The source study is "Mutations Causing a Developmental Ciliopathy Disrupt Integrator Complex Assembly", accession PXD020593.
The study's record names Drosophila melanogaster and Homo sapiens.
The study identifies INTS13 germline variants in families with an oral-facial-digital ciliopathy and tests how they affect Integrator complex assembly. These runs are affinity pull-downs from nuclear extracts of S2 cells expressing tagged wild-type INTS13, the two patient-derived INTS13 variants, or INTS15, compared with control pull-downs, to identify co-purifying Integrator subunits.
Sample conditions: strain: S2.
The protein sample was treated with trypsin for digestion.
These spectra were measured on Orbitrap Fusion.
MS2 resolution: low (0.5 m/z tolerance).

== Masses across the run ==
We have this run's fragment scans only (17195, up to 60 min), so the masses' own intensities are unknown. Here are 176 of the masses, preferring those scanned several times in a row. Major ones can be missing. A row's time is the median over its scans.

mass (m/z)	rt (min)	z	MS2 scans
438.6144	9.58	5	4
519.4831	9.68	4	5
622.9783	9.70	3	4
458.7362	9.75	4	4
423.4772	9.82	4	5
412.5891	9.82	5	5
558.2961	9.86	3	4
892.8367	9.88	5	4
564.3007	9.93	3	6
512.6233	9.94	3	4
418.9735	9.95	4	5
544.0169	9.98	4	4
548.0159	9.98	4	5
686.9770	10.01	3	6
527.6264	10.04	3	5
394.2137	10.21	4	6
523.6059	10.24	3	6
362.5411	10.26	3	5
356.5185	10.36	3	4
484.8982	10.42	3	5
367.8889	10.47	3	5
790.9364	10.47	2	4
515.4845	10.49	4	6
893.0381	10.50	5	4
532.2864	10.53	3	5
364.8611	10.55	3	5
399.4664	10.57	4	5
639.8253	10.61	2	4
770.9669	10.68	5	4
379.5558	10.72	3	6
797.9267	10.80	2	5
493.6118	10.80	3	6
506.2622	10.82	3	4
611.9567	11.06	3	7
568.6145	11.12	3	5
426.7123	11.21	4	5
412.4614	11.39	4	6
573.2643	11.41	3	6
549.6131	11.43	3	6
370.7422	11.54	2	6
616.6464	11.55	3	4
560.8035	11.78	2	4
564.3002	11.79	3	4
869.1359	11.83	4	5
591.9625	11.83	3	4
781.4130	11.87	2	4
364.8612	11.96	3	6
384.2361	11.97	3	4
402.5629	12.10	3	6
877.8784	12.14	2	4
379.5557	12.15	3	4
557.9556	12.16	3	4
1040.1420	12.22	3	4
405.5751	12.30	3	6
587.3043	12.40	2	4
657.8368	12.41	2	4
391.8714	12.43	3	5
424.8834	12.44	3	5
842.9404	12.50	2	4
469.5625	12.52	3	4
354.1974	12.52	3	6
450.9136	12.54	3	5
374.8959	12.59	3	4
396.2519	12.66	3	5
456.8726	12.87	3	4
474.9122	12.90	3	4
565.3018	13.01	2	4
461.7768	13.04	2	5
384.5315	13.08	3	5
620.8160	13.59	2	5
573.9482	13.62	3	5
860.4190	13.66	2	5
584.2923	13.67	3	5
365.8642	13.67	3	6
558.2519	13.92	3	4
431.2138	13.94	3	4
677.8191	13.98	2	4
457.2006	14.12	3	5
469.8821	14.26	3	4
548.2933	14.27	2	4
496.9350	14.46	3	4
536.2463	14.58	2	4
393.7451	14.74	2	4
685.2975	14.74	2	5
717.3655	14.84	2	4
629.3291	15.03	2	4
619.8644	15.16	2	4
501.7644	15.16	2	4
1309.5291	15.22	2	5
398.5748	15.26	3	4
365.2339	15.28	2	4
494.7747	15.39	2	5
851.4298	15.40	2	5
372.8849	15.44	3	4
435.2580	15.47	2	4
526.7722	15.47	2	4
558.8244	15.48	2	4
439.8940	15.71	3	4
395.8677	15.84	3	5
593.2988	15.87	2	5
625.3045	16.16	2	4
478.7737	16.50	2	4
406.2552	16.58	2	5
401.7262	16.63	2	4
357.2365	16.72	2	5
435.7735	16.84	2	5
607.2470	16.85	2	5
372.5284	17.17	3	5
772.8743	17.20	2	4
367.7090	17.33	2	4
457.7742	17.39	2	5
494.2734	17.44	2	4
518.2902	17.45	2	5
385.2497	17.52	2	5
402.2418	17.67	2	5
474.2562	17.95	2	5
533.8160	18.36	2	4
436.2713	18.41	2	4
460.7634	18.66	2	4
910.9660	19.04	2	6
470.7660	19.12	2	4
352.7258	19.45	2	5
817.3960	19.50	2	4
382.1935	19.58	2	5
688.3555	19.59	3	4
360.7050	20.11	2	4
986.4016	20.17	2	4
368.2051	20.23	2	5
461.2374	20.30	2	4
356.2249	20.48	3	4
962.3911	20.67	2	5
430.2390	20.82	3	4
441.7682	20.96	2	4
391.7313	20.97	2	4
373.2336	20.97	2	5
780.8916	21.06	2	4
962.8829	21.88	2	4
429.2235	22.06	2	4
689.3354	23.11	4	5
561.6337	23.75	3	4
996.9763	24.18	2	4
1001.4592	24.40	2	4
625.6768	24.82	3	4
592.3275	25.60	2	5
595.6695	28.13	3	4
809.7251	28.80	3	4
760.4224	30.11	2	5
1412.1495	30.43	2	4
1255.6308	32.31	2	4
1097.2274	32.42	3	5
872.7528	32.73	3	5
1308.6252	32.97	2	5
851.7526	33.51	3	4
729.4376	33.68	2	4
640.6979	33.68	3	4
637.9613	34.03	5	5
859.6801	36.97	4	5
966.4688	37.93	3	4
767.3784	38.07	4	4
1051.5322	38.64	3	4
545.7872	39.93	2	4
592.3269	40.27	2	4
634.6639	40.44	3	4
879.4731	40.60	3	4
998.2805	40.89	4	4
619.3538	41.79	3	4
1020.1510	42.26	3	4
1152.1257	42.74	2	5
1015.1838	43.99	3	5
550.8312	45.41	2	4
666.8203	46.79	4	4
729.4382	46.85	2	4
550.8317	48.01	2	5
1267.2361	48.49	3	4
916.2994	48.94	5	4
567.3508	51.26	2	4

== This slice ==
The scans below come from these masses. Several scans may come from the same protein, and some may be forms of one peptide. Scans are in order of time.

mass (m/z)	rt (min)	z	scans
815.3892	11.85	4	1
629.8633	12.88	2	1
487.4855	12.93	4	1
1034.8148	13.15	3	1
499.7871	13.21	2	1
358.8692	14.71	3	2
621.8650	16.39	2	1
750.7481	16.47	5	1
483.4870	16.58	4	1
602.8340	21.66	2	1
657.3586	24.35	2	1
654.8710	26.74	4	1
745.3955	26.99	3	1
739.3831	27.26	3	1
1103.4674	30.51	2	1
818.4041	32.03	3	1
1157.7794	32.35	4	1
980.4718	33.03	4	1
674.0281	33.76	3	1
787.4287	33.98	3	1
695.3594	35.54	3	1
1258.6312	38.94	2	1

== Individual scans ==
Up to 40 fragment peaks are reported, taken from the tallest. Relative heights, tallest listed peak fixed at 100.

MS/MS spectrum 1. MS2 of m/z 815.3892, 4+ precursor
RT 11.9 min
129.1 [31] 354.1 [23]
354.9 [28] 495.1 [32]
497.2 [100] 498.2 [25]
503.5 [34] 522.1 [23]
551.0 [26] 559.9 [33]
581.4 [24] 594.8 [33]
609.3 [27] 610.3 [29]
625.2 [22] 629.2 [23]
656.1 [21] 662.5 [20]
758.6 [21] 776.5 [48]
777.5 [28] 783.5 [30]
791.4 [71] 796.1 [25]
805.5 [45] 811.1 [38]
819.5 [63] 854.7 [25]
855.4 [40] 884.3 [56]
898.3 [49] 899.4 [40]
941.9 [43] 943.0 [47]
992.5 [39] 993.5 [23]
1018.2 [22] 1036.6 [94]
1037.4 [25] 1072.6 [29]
Marked peaks: y4 497.2, y5 625.2, y19²⁺ 898.3, y20²⁺ 941.9, y21²⁺ 992.5, y25³⁺ 796.1, y28³⁺ 884.3, b6 609.3, b7²⁺ 354.1, b10²⁺ 495.1, b12²⁺ 594.8, y11²⁺ or a6 581.4, y17²⁺ or y26³⁺ 819.5, y18²⁺ or b18²⁺ 854.7, p-H2O⁴⁺ 811.1, y4 iso1 498.2
Putative peptide: SPQKPAPPADQASTSSASTSGSGSGSSSMQPPKR
Assignment confidence: 90%

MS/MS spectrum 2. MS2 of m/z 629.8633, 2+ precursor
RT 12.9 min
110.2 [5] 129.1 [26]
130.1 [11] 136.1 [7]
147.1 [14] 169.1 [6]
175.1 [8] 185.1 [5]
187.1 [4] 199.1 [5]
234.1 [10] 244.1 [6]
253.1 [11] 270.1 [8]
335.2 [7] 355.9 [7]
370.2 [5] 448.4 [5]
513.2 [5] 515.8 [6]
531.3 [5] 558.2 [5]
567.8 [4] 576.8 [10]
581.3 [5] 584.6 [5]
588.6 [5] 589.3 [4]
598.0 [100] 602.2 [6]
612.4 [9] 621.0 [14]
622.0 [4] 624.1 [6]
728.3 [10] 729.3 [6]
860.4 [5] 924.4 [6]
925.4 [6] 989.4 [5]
Marked peaks: y1 147.1, y2 234.1, y3 335.2, y5 531.3, y9 989.4, b2 270.1, b5 581.3, b6 728.3, b8 924.4, y1-H2O 129.1, y5-H2O 513.2, b2-NH3 253.1, p-H2O²⁺ 621.0, b6 iso1 729.3
Putative peptide: IRPLTM[+15.9949]PVTSK
Assignment confidence: 99%

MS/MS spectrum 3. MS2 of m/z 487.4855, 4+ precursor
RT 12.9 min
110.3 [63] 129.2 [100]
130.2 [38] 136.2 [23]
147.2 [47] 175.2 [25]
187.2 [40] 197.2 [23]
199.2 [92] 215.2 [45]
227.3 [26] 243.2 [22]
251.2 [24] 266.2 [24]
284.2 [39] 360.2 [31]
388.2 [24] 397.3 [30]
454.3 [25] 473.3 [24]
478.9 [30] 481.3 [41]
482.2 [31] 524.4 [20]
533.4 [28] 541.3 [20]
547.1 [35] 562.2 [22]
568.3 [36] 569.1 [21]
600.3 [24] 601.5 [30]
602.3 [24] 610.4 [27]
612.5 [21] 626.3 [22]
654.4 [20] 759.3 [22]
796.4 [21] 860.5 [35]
Marked peaks: y1 147.2, y2 284.2, y3 397.3, y5 626.3, y9²⁺ 533.4, y13²⁺ 796.4, b2 227.3, y1-H2O 129.2, y2-H2O 266.2, y9-H2O²⁺ 524.4, a2 199.2, imm. H 110.3
Putative peptide: LLEEM[+15.9949]IHHC[+57.0215]AANDIHK
Assignment confidence: 99%

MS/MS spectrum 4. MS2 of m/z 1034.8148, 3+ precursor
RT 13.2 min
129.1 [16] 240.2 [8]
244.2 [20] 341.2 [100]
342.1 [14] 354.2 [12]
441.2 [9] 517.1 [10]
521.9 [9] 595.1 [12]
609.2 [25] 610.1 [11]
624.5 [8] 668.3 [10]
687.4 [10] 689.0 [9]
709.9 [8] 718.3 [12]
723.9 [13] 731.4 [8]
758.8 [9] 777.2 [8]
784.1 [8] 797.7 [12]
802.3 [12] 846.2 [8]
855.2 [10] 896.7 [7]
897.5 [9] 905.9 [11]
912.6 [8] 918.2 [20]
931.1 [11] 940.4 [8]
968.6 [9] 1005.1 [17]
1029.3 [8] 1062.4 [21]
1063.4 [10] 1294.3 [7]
Marked peaks: y2 244.2, y3 341.2, y6 687.4, y9 918.2, y10 1005.1, y11 1062.4, y17²⁺ 777.2, y30³⁺ 931.1, b4 441.2, b6 609.2, b14²⁺ 689.0, y1-H2O 129.1, b17-H2O²⁺ 802.3, b21-H2O²⁺ 968.6, b20-NH3²⁺ or b20-H2O²⁺ 940.4, b6 iso1 610.1, y11 iso1 1063.4
Putative peptide: SPQKPAPPADQASTSSASTSGSGSGSSSMQPPK
Assignment confidence: 90%

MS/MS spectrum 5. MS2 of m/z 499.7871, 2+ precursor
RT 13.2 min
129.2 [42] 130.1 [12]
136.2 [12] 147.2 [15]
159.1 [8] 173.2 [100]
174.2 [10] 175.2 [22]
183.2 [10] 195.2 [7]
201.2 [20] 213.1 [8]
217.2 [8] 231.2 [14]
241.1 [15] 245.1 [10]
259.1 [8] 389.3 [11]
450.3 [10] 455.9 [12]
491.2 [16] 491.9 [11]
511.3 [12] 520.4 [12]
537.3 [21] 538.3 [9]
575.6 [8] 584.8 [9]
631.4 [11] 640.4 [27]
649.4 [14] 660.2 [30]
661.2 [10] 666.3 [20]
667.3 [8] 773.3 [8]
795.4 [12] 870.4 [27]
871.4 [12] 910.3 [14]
Marked peaks: y1 147.2, y5 660.2, y6 773.3, y7 870.4, b6 666.3, y1-H2O 129.2, b6-NH3 649.4, imm. W 159.1, y5 iso1 661.2, b6 iso1 667.3, y7 iso1 871.4
Putative peptide: KPLPETWK
Assignment confidence: 99%

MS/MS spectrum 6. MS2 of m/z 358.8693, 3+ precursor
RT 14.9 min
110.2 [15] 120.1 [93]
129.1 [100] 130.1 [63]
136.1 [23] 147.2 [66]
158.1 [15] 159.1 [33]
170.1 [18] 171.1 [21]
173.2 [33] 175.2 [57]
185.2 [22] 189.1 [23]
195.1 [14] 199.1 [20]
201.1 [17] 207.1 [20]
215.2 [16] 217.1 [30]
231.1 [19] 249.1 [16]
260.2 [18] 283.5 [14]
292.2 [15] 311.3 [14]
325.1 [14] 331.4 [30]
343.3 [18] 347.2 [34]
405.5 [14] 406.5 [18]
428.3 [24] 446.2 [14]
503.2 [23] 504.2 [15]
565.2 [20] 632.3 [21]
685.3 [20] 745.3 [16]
Marked peaks: y1 147.2, y2 260.2, y3 347.2, y4 446.2, y5 632.3, b3²⁺ 158.1, y1-H2O 129.1, imm. W 159.1
Putative peptide: EKGQWVSLK
Assignment confidence: 95%

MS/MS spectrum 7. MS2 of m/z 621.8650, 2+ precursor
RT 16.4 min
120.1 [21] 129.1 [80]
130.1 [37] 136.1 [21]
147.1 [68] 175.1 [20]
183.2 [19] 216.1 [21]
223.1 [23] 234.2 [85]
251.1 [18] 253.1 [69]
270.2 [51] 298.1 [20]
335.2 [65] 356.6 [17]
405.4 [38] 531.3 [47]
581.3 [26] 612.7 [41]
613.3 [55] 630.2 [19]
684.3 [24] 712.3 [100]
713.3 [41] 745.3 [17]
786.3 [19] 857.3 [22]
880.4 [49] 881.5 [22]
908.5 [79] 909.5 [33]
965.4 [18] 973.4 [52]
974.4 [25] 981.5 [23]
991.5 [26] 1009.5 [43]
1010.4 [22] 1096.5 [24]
Against scan 2, the neutral mass is about 16.00 Da lighter. Recurring here: that scan's b2, b5, y1, y2, y3 and y5. Moved by the same mass: that scan's b6 to 712.3, b8 to 908.5, y9 to 973.4.
Marked peaks: y1 147.1, y2 234.2, y3 335.2, y5 531.3, y9 973.4, b2 270.2, b5 581.3, b6 712.3, b6²⁺ 356.6, b7²⁺ 405.4, b8 908.5, b9 1009.5, b10 1096.5, y1-H2O 129.1, y2-H2O 216.1, y7-H2O 745.3, b2-NH3 253.1, b9-H2O 991.5, a6 684.3, a9 981.5, p-H2O²⁺ 612.7, b6 iso1 713.3, b8 iso1 909.5, y9 iso1 974.4, b9 iso1 1010.4
Putative peptide: IRPLTMPVTSK
Assignment confidence: 99%

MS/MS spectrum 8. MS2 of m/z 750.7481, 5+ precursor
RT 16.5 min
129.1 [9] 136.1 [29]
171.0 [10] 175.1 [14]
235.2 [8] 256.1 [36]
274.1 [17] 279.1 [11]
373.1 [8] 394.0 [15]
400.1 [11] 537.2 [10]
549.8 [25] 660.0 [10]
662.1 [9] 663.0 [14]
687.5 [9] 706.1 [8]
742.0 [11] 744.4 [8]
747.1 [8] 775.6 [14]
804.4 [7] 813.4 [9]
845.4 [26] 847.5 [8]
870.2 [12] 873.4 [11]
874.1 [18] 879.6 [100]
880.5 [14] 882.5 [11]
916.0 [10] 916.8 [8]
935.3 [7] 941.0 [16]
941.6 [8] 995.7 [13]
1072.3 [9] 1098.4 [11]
Marked peaks: y1 175.1, y3 400.1, y4 537.2, y7 873.4, y9 1098.4, y9²⁺ 549.8, y12²⁺ 706.1, y15²⁺ 882.5, y19³⁺ 775.6, y20³⁺ 813.4, y22³⁺ 879.6, y25³⁺ 995.7, b3 274.1, b4 373.1, b3-H2O 256.1, p-H2O⁵⁺ 747.1, imm. Y 136.1
Putative peptide: SSVVYDDYGQPTNHFYLHESSPQPQAHQHPQR
Assignment confidence: 99%

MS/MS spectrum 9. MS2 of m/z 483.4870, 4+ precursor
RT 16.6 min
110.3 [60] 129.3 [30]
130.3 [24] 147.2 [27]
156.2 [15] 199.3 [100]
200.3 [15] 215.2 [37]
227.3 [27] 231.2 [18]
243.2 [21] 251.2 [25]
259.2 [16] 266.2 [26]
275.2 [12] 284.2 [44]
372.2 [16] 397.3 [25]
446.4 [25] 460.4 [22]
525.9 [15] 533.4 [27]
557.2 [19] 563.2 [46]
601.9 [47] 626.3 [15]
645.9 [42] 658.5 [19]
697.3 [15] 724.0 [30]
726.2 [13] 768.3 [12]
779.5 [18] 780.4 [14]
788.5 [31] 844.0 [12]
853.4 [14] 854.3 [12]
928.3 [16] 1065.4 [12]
Relative to scan 3, this peptide measures about 15.99 Da lighter. The peaks in common include that scan's b2, y1, y2, y3, y5 and y9²⁺. Moved by the same mass, divided by the ion's charge: scan 3's y13²⁺ to 788.5.
Marked peaks: y1 147.2, y2 284.2, y3 397.3, y5 626.3, y6 697.3, y9 1065.4, y9²⁺ 533.4, y10²⁺ 601.9, y11²⁺ 658.5, y12²⁺ 724.0, y13²⁺ 788.5, y14²⁺ 853.4, b2 227.3, y1-H2O 129.3, y2-H2O 266.2, y13-H2O²⁺ 779.5, y14-H2O²⁺ 844.0, a2 or y3²⁺ 199.3, y7 or b13²⁺ 768.3, imm. H 110.3
Putative peptide: LLEEMIHHC[+57.0215]AANDIHK
Assignment confidence: 99%

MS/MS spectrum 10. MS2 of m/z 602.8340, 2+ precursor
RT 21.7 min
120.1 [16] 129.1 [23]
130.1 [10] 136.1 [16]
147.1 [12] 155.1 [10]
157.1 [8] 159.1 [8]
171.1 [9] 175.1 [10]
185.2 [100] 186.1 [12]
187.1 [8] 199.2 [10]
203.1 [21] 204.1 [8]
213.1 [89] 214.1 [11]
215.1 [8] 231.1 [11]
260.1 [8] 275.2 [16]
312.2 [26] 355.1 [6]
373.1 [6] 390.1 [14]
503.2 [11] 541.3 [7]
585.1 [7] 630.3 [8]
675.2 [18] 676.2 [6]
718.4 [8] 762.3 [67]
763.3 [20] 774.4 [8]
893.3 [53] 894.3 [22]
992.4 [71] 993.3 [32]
Marked peaks: y1 147.1, y3 275.2, y4 390.1, y5 503.2, y7 675.2, y8 762.3, y9 893.3, y10 992.4, b2 213.1, b3 312.2, y1-H2O 129.1, y4-NH3 373.1, a2 185.2, y7 iso1 676.2, y8 iso1 763.3, y9 iso1 894.3, y10 iso1 993.3
Putative peptide: LVVMSATLDAGK
Assignment confidence: 70%
Alternative assignments: VIVMSATLDAGK [25%]
More than one peptide fits the precursor and some of the fragments.

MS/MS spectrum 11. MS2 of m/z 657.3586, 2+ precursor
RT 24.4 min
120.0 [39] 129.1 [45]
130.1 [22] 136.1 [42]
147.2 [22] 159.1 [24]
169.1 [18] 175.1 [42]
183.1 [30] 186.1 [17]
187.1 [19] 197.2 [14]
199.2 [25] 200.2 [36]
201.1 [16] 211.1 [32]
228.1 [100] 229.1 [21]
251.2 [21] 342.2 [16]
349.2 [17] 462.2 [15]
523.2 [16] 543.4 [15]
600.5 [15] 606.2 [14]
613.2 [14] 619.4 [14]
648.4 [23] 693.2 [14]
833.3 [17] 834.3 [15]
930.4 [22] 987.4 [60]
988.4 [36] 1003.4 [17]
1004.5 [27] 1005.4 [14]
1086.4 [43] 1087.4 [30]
Marked peaks: y1 147.2, y3 349.2, y4 462.2, y8 930.4, y9 987.4, y10 1086.4, b2 228.1, y1-H2O 129.1, b2-NH3 211.1, a2 200.2, p-H2O²⁺ 648.4, imm. F 120.0, imm. Y 136.1, y9 iso1 988.4, y10 iso1 1087.4
Putative peptide: LNVGGTYFLTTK
Assignment confidence: 99%

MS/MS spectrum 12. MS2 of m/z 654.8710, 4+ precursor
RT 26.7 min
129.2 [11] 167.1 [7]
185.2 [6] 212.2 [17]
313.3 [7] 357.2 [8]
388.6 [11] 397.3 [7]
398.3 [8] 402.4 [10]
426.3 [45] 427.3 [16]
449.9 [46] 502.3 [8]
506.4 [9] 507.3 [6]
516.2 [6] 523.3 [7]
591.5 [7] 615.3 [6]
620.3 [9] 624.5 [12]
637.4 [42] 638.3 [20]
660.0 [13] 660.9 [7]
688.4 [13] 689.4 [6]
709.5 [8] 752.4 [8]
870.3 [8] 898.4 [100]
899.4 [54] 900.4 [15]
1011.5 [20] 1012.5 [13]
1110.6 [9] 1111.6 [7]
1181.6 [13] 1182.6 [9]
Marked peaks: y4 502.3, y6 688.4, y8 898.4, y8²⁺ 449.9, y9 1011.5, y10 1110.6, y11 1181.6, y11²⁺ 591.5, b3 313.3, b4 426.3, b5 523.3, b6 637.4, b6-NH3 620.3, b8-H2O²⁺ 402.4, b12-H2O²⁺ 624.5, b13-H2O²⁺ 660.0, b14-H2O²⁺ 709.5, a4 398.3, y1-H2O or y2-H2O²⁺ 129.2, y9²⁺ or b5-NH3 506.4, b4 iso1 427.3, b6 iso1 638.3, y6 iso1 689.4, y8 iso1 899.4, y9 iso1 1012.5, y10 iso1 1111.6, y11 iso1 1182.6
Putative peptide: KALIPNPSAEEDAVAVIPLADNLKK
Assignment confidence: 99%

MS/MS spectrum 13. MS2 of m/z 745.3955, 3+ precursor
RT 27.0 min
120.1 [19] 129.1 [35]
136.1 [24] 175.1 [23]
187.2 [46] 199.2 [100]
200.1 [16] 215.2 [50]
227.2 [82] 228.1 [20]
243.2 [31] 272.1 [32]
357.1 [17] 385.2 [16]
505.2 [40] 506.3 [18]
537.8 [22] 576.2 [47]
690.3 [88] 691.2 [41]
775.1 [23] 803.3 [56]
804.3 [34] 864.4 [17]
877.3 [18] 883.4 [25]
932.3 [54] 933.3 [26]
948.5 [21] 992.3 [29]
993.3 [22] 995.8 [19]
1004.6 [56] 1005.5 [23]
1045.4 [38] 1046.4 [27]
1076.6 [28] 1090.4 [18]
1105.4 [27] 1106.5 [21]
Marked peaks: y1 175.1, y4 505.2, y5 576.2, y6 690.3, y7 803.3, y8 932.3, y9 1045.4, y18²⁺ 1004.6, b2 227.2, a2 199.2, imm. Y 136.1, y4 iso1 506.3, y6 iso1 691.2, y7 iso1 804.3, y8 iso1 933.3, y9 iso1 1046.4
Putative peptide: ILLGDSYKEAVLELNASNER
Assignment confidence: 90%

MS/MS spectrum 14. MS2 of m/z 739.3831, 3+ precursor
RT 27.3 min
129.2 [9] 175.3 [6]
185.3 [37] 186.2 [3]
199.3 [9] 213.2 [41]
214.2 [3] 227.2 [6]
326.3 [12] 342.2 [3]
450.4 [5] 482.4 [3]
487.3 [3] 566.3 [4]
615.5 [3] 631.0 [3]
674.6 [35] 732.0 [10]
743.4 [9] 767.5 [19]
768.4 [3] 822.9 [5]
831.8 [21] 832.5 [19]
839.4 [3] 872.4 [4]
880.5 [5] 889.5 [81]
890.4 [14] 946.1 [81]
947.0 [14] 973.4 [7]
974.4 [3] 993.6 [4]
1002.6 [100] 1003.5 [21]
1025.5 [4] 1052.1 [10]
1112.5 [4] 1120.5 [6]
Marked peaks: y1 175.3, y11²⁺ 631.0, y12²⁺ 674.6, y13²⁺ 732.0, y14²⁺ 767.5, y15²⁺ 831.8, y16²⁺ 889.5, y17²⁺ 946.1, y18²⁺ 1002.6, y19²⁺ 1052.1, b2 213.2, b3 326.3, y15-H2O²⁺ 822.9, y16-H2O²⁺ 880.5, y18-H2O²⁺ 993.6, a2 185.3
Putative peptide: IVILDEADSMTEGAQQALRR
Assignment confidence: 99%

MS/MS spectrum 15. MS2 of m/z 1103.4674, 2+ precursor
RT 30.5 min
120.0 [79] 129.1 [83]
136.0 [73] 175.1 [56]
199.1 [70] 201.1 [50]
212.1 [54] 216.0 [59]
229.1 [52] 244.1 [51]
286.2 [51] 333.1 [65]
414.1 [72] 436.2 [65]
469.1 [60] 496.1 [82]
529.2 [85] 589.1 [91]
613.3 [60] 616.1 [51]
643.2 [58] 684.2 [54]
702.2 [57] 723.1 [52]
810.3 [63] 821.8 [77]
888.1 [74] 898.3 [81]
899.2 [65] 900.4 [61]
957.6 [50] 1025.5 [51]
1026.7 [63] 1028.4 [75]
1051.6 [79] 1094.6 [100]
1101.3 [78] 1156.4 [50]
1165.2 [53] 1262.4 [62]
Marked peaks: y1 175.1, y3 436.2, y6 810.3, y9 1262.4, y13²⁺ 888.1, b2 216.0, b4-H2O 414.1, b5-H2O 529.2, p-H2O²⁺ 1094.6, imm. F 120.0, imm. Y 136.0
Putative peptide: QSSEDPNWC[+57.0215]YENFINFR
Assignment confidence: 90%

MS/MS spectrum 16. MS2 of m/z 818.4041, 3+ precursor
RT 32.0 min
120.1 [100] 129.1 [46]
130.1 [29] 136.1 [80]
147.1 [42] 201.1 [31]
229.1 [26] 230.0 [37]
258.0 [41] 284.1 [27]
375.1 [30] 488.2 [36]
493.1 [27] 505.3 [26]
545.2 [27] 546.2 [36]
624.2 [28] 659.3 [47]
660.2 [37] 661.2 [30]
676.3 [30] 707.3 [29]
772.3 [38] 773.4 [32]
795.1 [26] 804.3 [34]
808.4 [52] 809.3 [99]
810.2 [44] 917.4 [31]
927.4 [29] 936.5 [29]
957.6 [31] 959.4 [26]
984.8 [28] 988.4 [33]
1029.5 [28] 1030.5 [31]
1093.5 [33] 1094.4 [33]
Marked peaks: y1 147.1, y6 707.3, y7 808.4, y10 1093.5, b9 957.6, y1-H2O 129.1, y3-H2O 375.1, b6-NH3 624.2, imm. F 120.1
Putative peptide: QGLN[+0.9840]NLQSTAQGFGDITAENVFK
Assignment confidence: 30%
Alternative assignments: QGLNN[+0.9840]LQSTAQGFGDITAENVFK [25%]
The doubt is over which residue is modified.

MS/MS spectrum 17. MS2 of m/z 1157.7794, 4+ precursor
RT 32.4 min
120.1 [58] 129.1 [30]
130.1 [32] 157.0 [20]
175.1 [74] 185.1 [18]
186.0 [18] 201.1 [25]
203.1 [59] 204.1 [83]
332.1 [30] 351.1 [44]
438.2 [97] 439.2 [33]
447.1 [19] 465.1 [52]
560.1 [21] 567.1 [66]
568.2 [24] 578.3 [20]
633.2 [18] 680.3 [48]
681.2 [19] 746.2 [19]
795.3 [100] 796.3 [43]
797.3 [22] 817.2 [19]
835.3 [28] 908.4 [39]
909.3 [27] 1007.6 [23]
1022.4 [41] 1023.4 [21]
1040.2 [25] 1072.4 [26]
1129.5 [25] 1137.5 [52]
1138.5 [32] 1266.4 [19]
Marked peaks: nothing assigned
Putative peptide: no confident match

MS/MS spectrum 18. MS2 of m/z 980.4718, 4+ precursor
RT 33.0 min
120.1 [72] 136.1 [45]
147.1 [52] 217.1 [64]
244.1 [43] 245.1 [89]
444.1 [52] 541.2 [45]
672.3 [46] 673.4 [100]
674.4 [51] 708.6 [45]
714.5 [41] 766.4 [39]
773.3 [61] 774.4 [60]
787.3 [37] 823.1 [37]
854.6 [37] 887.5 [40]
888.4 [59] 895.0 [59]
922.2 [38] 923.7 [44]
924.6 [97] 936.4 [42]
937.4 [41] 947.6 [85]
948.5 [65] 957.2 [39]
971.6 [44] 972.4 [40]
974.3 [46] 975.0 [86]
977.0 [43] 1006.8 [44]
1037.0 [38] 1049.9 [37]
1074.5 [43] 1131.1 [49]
Marked peaks: y1 147.1, y6 714.5, y17²⁺ 975.0, y19²⁺ 1074.5, y20²⁺ 1131.1, b2 245.1, b13²⁺ 773.3, b18²⁺ 1037.0, a2 217.1, imm. F 120.1
Putative peptide: MLIASC[+57.0215]QHNC[+57.0215]SNEILSITAMLSVPQC[+57.0215]FVRPNEAK
Assignment confidence: 90%

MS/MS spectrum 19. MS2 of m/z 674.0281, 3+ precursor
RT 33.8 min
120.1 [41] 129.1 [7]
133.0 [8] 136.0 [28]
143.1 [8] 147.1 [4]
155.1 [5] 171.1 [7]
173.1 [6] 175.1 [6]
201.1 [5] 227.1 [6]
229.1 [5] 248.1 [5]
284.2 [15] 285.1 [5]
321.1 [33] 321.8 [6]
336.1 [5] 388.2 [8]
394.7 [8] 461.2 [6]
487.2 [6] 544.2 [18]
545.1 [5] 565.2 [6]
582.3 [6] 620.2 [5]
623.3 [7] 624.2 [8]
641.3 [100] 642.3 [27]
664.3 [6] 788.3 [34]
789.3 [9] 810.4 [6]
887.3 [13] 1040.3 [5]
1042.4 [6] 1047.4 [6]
Marked peaks: y1 175.1, y3 388.2, y5 544.2, y6 641.3, y6²⁺ 321.1, y7 788.3, y7²⁺ 394.7, y8 887.3, y9 1047.4, b2 171.1, b3 284.2, b6 582.3, b8 810.4, y6-H2O 623.3, y6-NH3 624.2, b6-NH3 565.2, b7-NH3 664.3, a2 143.1, imm. F 120.1, imm. Y 136.0, y5 iso1 545.1, y6 iso1 642.3, y7 iso1 789.3
Putative peptide: GIILNAVEYC[+57.0215]VFPGVVNR
Assignment confidence: 99%

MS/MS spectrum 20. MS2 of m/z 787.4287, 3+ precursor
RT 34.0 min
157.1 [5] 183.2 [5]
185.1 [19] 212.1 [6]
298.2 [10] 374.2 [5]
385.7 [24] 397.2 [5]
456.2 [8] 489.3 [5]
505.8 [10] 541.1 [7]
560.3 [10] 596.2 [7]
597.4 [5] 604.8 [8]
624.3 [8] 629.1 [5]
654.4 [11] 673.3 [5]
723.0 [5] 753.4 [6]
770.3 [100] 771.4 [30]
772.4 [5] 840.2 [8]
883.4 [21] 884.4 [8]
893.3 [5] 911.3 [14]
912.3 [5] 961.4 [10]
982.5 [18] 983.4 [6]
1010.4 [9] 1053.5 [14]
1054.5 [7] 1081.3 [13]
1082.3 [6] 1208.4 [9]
Marked peaks: y3 374.2, y4 489.3, y5 560.3, y6 673.3, y7 770.3, y7²⁺ 385.7, y8 883.4, y9 982.5, y10 1053.5, b2 185.1, b3 298.2, b9 893.3, b12 1208.4, b12²⁺ 604.8, b13²⁺ 654.4, y7-NH3 753.4, a2 157.1, y7 iso1 771.4, y8 iso1 884.4, y10 iso1 1054.5
Putative peptide: ALIPNPSAEEDAVAVIPLADNLK
Assignment confidence: 99%

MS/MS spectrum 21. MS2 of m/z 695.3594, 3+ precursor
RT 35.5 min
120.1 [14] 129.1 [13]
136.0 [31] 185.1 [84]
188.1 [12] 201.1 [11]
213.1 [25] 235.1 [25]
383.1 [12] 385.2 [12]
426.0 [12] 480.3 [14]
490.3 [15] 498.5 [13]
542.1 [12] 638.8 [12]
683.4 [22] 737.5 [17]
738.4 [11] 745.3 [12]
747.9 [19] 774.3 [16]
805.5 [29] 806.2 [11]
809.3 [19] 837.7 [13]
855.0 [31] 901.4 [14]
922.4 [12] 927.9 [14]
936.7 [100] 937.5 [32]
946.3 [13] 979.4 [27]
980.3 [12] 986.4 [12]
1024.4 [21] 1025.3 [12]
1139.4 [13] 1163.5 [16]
Marked peaks: y6 774.3, y8 1024.4, y9 1139.4, y11²⁺ 683.4, y12²⁺ 747.9, y13²⁺ 805.5, y14²⁺ 855.0, y15²⁺ 936.7, y16²⁺ 986.4, b2 213.1, y3-NH3 385.2, b16-H2O²⁺ 946.3, a2 185.1, imm. Y 136.0, y8 iso1 1025.3
Putative peptide: LVYVDELLDHLEENLNR
Assignment confidence: 99%

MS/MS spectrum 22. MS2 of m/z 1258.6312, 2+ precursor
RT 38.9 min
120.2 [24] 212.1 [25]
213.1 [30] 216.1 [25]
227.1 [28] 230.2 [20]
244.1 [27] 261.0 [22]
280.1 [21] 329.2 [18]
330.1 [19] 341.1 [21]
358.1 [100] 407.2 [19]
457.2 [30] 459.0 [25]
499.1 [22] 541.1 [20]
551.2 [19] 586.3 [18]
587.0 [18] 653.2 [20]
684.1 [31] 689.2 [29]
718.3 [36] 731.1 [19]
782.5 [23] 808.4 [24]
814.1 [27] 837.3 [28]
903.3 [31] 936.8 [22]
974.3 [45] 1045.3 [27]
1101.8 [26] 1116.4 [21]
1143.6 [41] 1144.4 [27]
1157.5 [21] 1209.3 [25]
Marked peaks: y2 261.0, y3 358.1, y4 457.2, y7 718.3, y11 1143.6, b2 213.1, b6 587.0, b10 903.3, b11 974.3, b12 1045.3, b13 1116.4, y2-NH3 244.1, y3-NH3 341.1, y5-H2O 586.3, y11 iso1 1144.4
Putative peptide: DPEASSSSAAAAAGTVAQILGGFVPNK
Assignment confidence: 90%

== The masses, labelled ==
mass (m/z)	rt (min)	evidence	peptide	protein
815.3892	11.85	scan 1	SPQKPAPPADQASTSSASTSGSGSGSSSMQPPKR	Su(z)12
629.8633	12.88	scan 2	IRPLTM[+15.9949]PVTSK	blanks
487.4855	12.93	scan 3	LLEEM[+15.9949]IHHC[+57.0215]AANDIHK	RfC4
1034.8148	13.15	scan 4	SPQKPAPPADQASTSSASTSGSGSGSSSMQPPK	Su(z)12
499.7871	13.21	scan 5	KPLPETWK	blanks
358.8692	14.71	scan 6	EKGQWVSLK	RpL21
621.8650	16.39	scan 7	IRPLTMPVTSK	blanks
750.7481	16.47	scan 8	SSVVYDDYGQPTNHFYLHESSPQPQAHQHPQR	Patronin
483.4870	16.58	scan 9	LLEEMIHHC[+57.0215]AANDIHK	RfC4
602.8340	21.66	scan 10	LVVMSATLDAGK (uncertain)	Dhx15, if the peptide is right
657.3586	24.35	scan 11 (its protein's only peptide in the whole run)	LNVGGTYFLTTK	inc (rests on one peptide)
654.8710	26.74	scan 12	KALIPNPSAEEDAVAVIPLADNLKK	blanks
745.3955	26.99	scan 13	ILLGDSYKEAVLELNASNER	RfC4
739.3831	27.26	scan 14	IVILDEADSMTEGAQQALRR	RfC4
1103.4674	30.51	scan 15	QSSEDPNWC[+57.0215]YENFINFR	Dhx15
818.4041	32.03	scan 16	QGLN[+0.9840]NLQSTAQGFGDITAENVFK (only a guess)	RfC4, if the peptide is right
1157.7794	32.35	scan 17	unknown	-
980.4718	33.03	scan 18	MLIASC[+57.0215]QHNC[+57.0215]SNEILSITAMLSVPQC[+57.0215]FVRPNEAK	Dhx15
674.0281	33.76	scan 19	GIILNAVEYC[+57.0215]VFPGVVNR	Patronin
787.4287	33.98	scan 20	ALIPNPSAEEDAVAVIPLADNLK	blanks
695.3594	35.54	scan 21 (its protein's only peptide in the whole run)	LVYVDELLDHLEENLNR	CG9890 (rests on one peptide)
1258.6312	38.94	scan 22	DPEASSSSAAAAAGTVAQILGGFVPNK	Dhx15

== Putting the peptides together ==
- Scans 1 and 4: 2 peptides of Polycomb protein Su(z)12 (Su(z)12, Q9NJG9). These scans cover residues 687-720 of its 900 residues.
- Scans 2, 5, 7, 12 and 20: 4 peptides of SD13619p (blanks, Q8MRY4). These scans cover residues 21-45, 100-110 and 235-242 of its 314 residues.
- Scans 3, 9, 13 and 14: 3 peptides of Replication factor C subunit 2 (RfC4, P53034). These scans cover residues 72-91, 117-136 and 242-257 of its 331 residues. Scan 16 may belong here too.
- Scans 8 and 19: 2 peptides of Patronin (Patronin, A1ZAU8). These scans cover residues 810-841 and 1503-1520 of its 1630 residues.
- Scans 15, 18 and 22: 3 peptides of ATP-dependent RNA helicase DHX15 homolog (Dhx15, Q7K3M5). These scans cover residues 19-45, 507-540 and 569-585 of its 729 residues. Scan 10 may belong here too.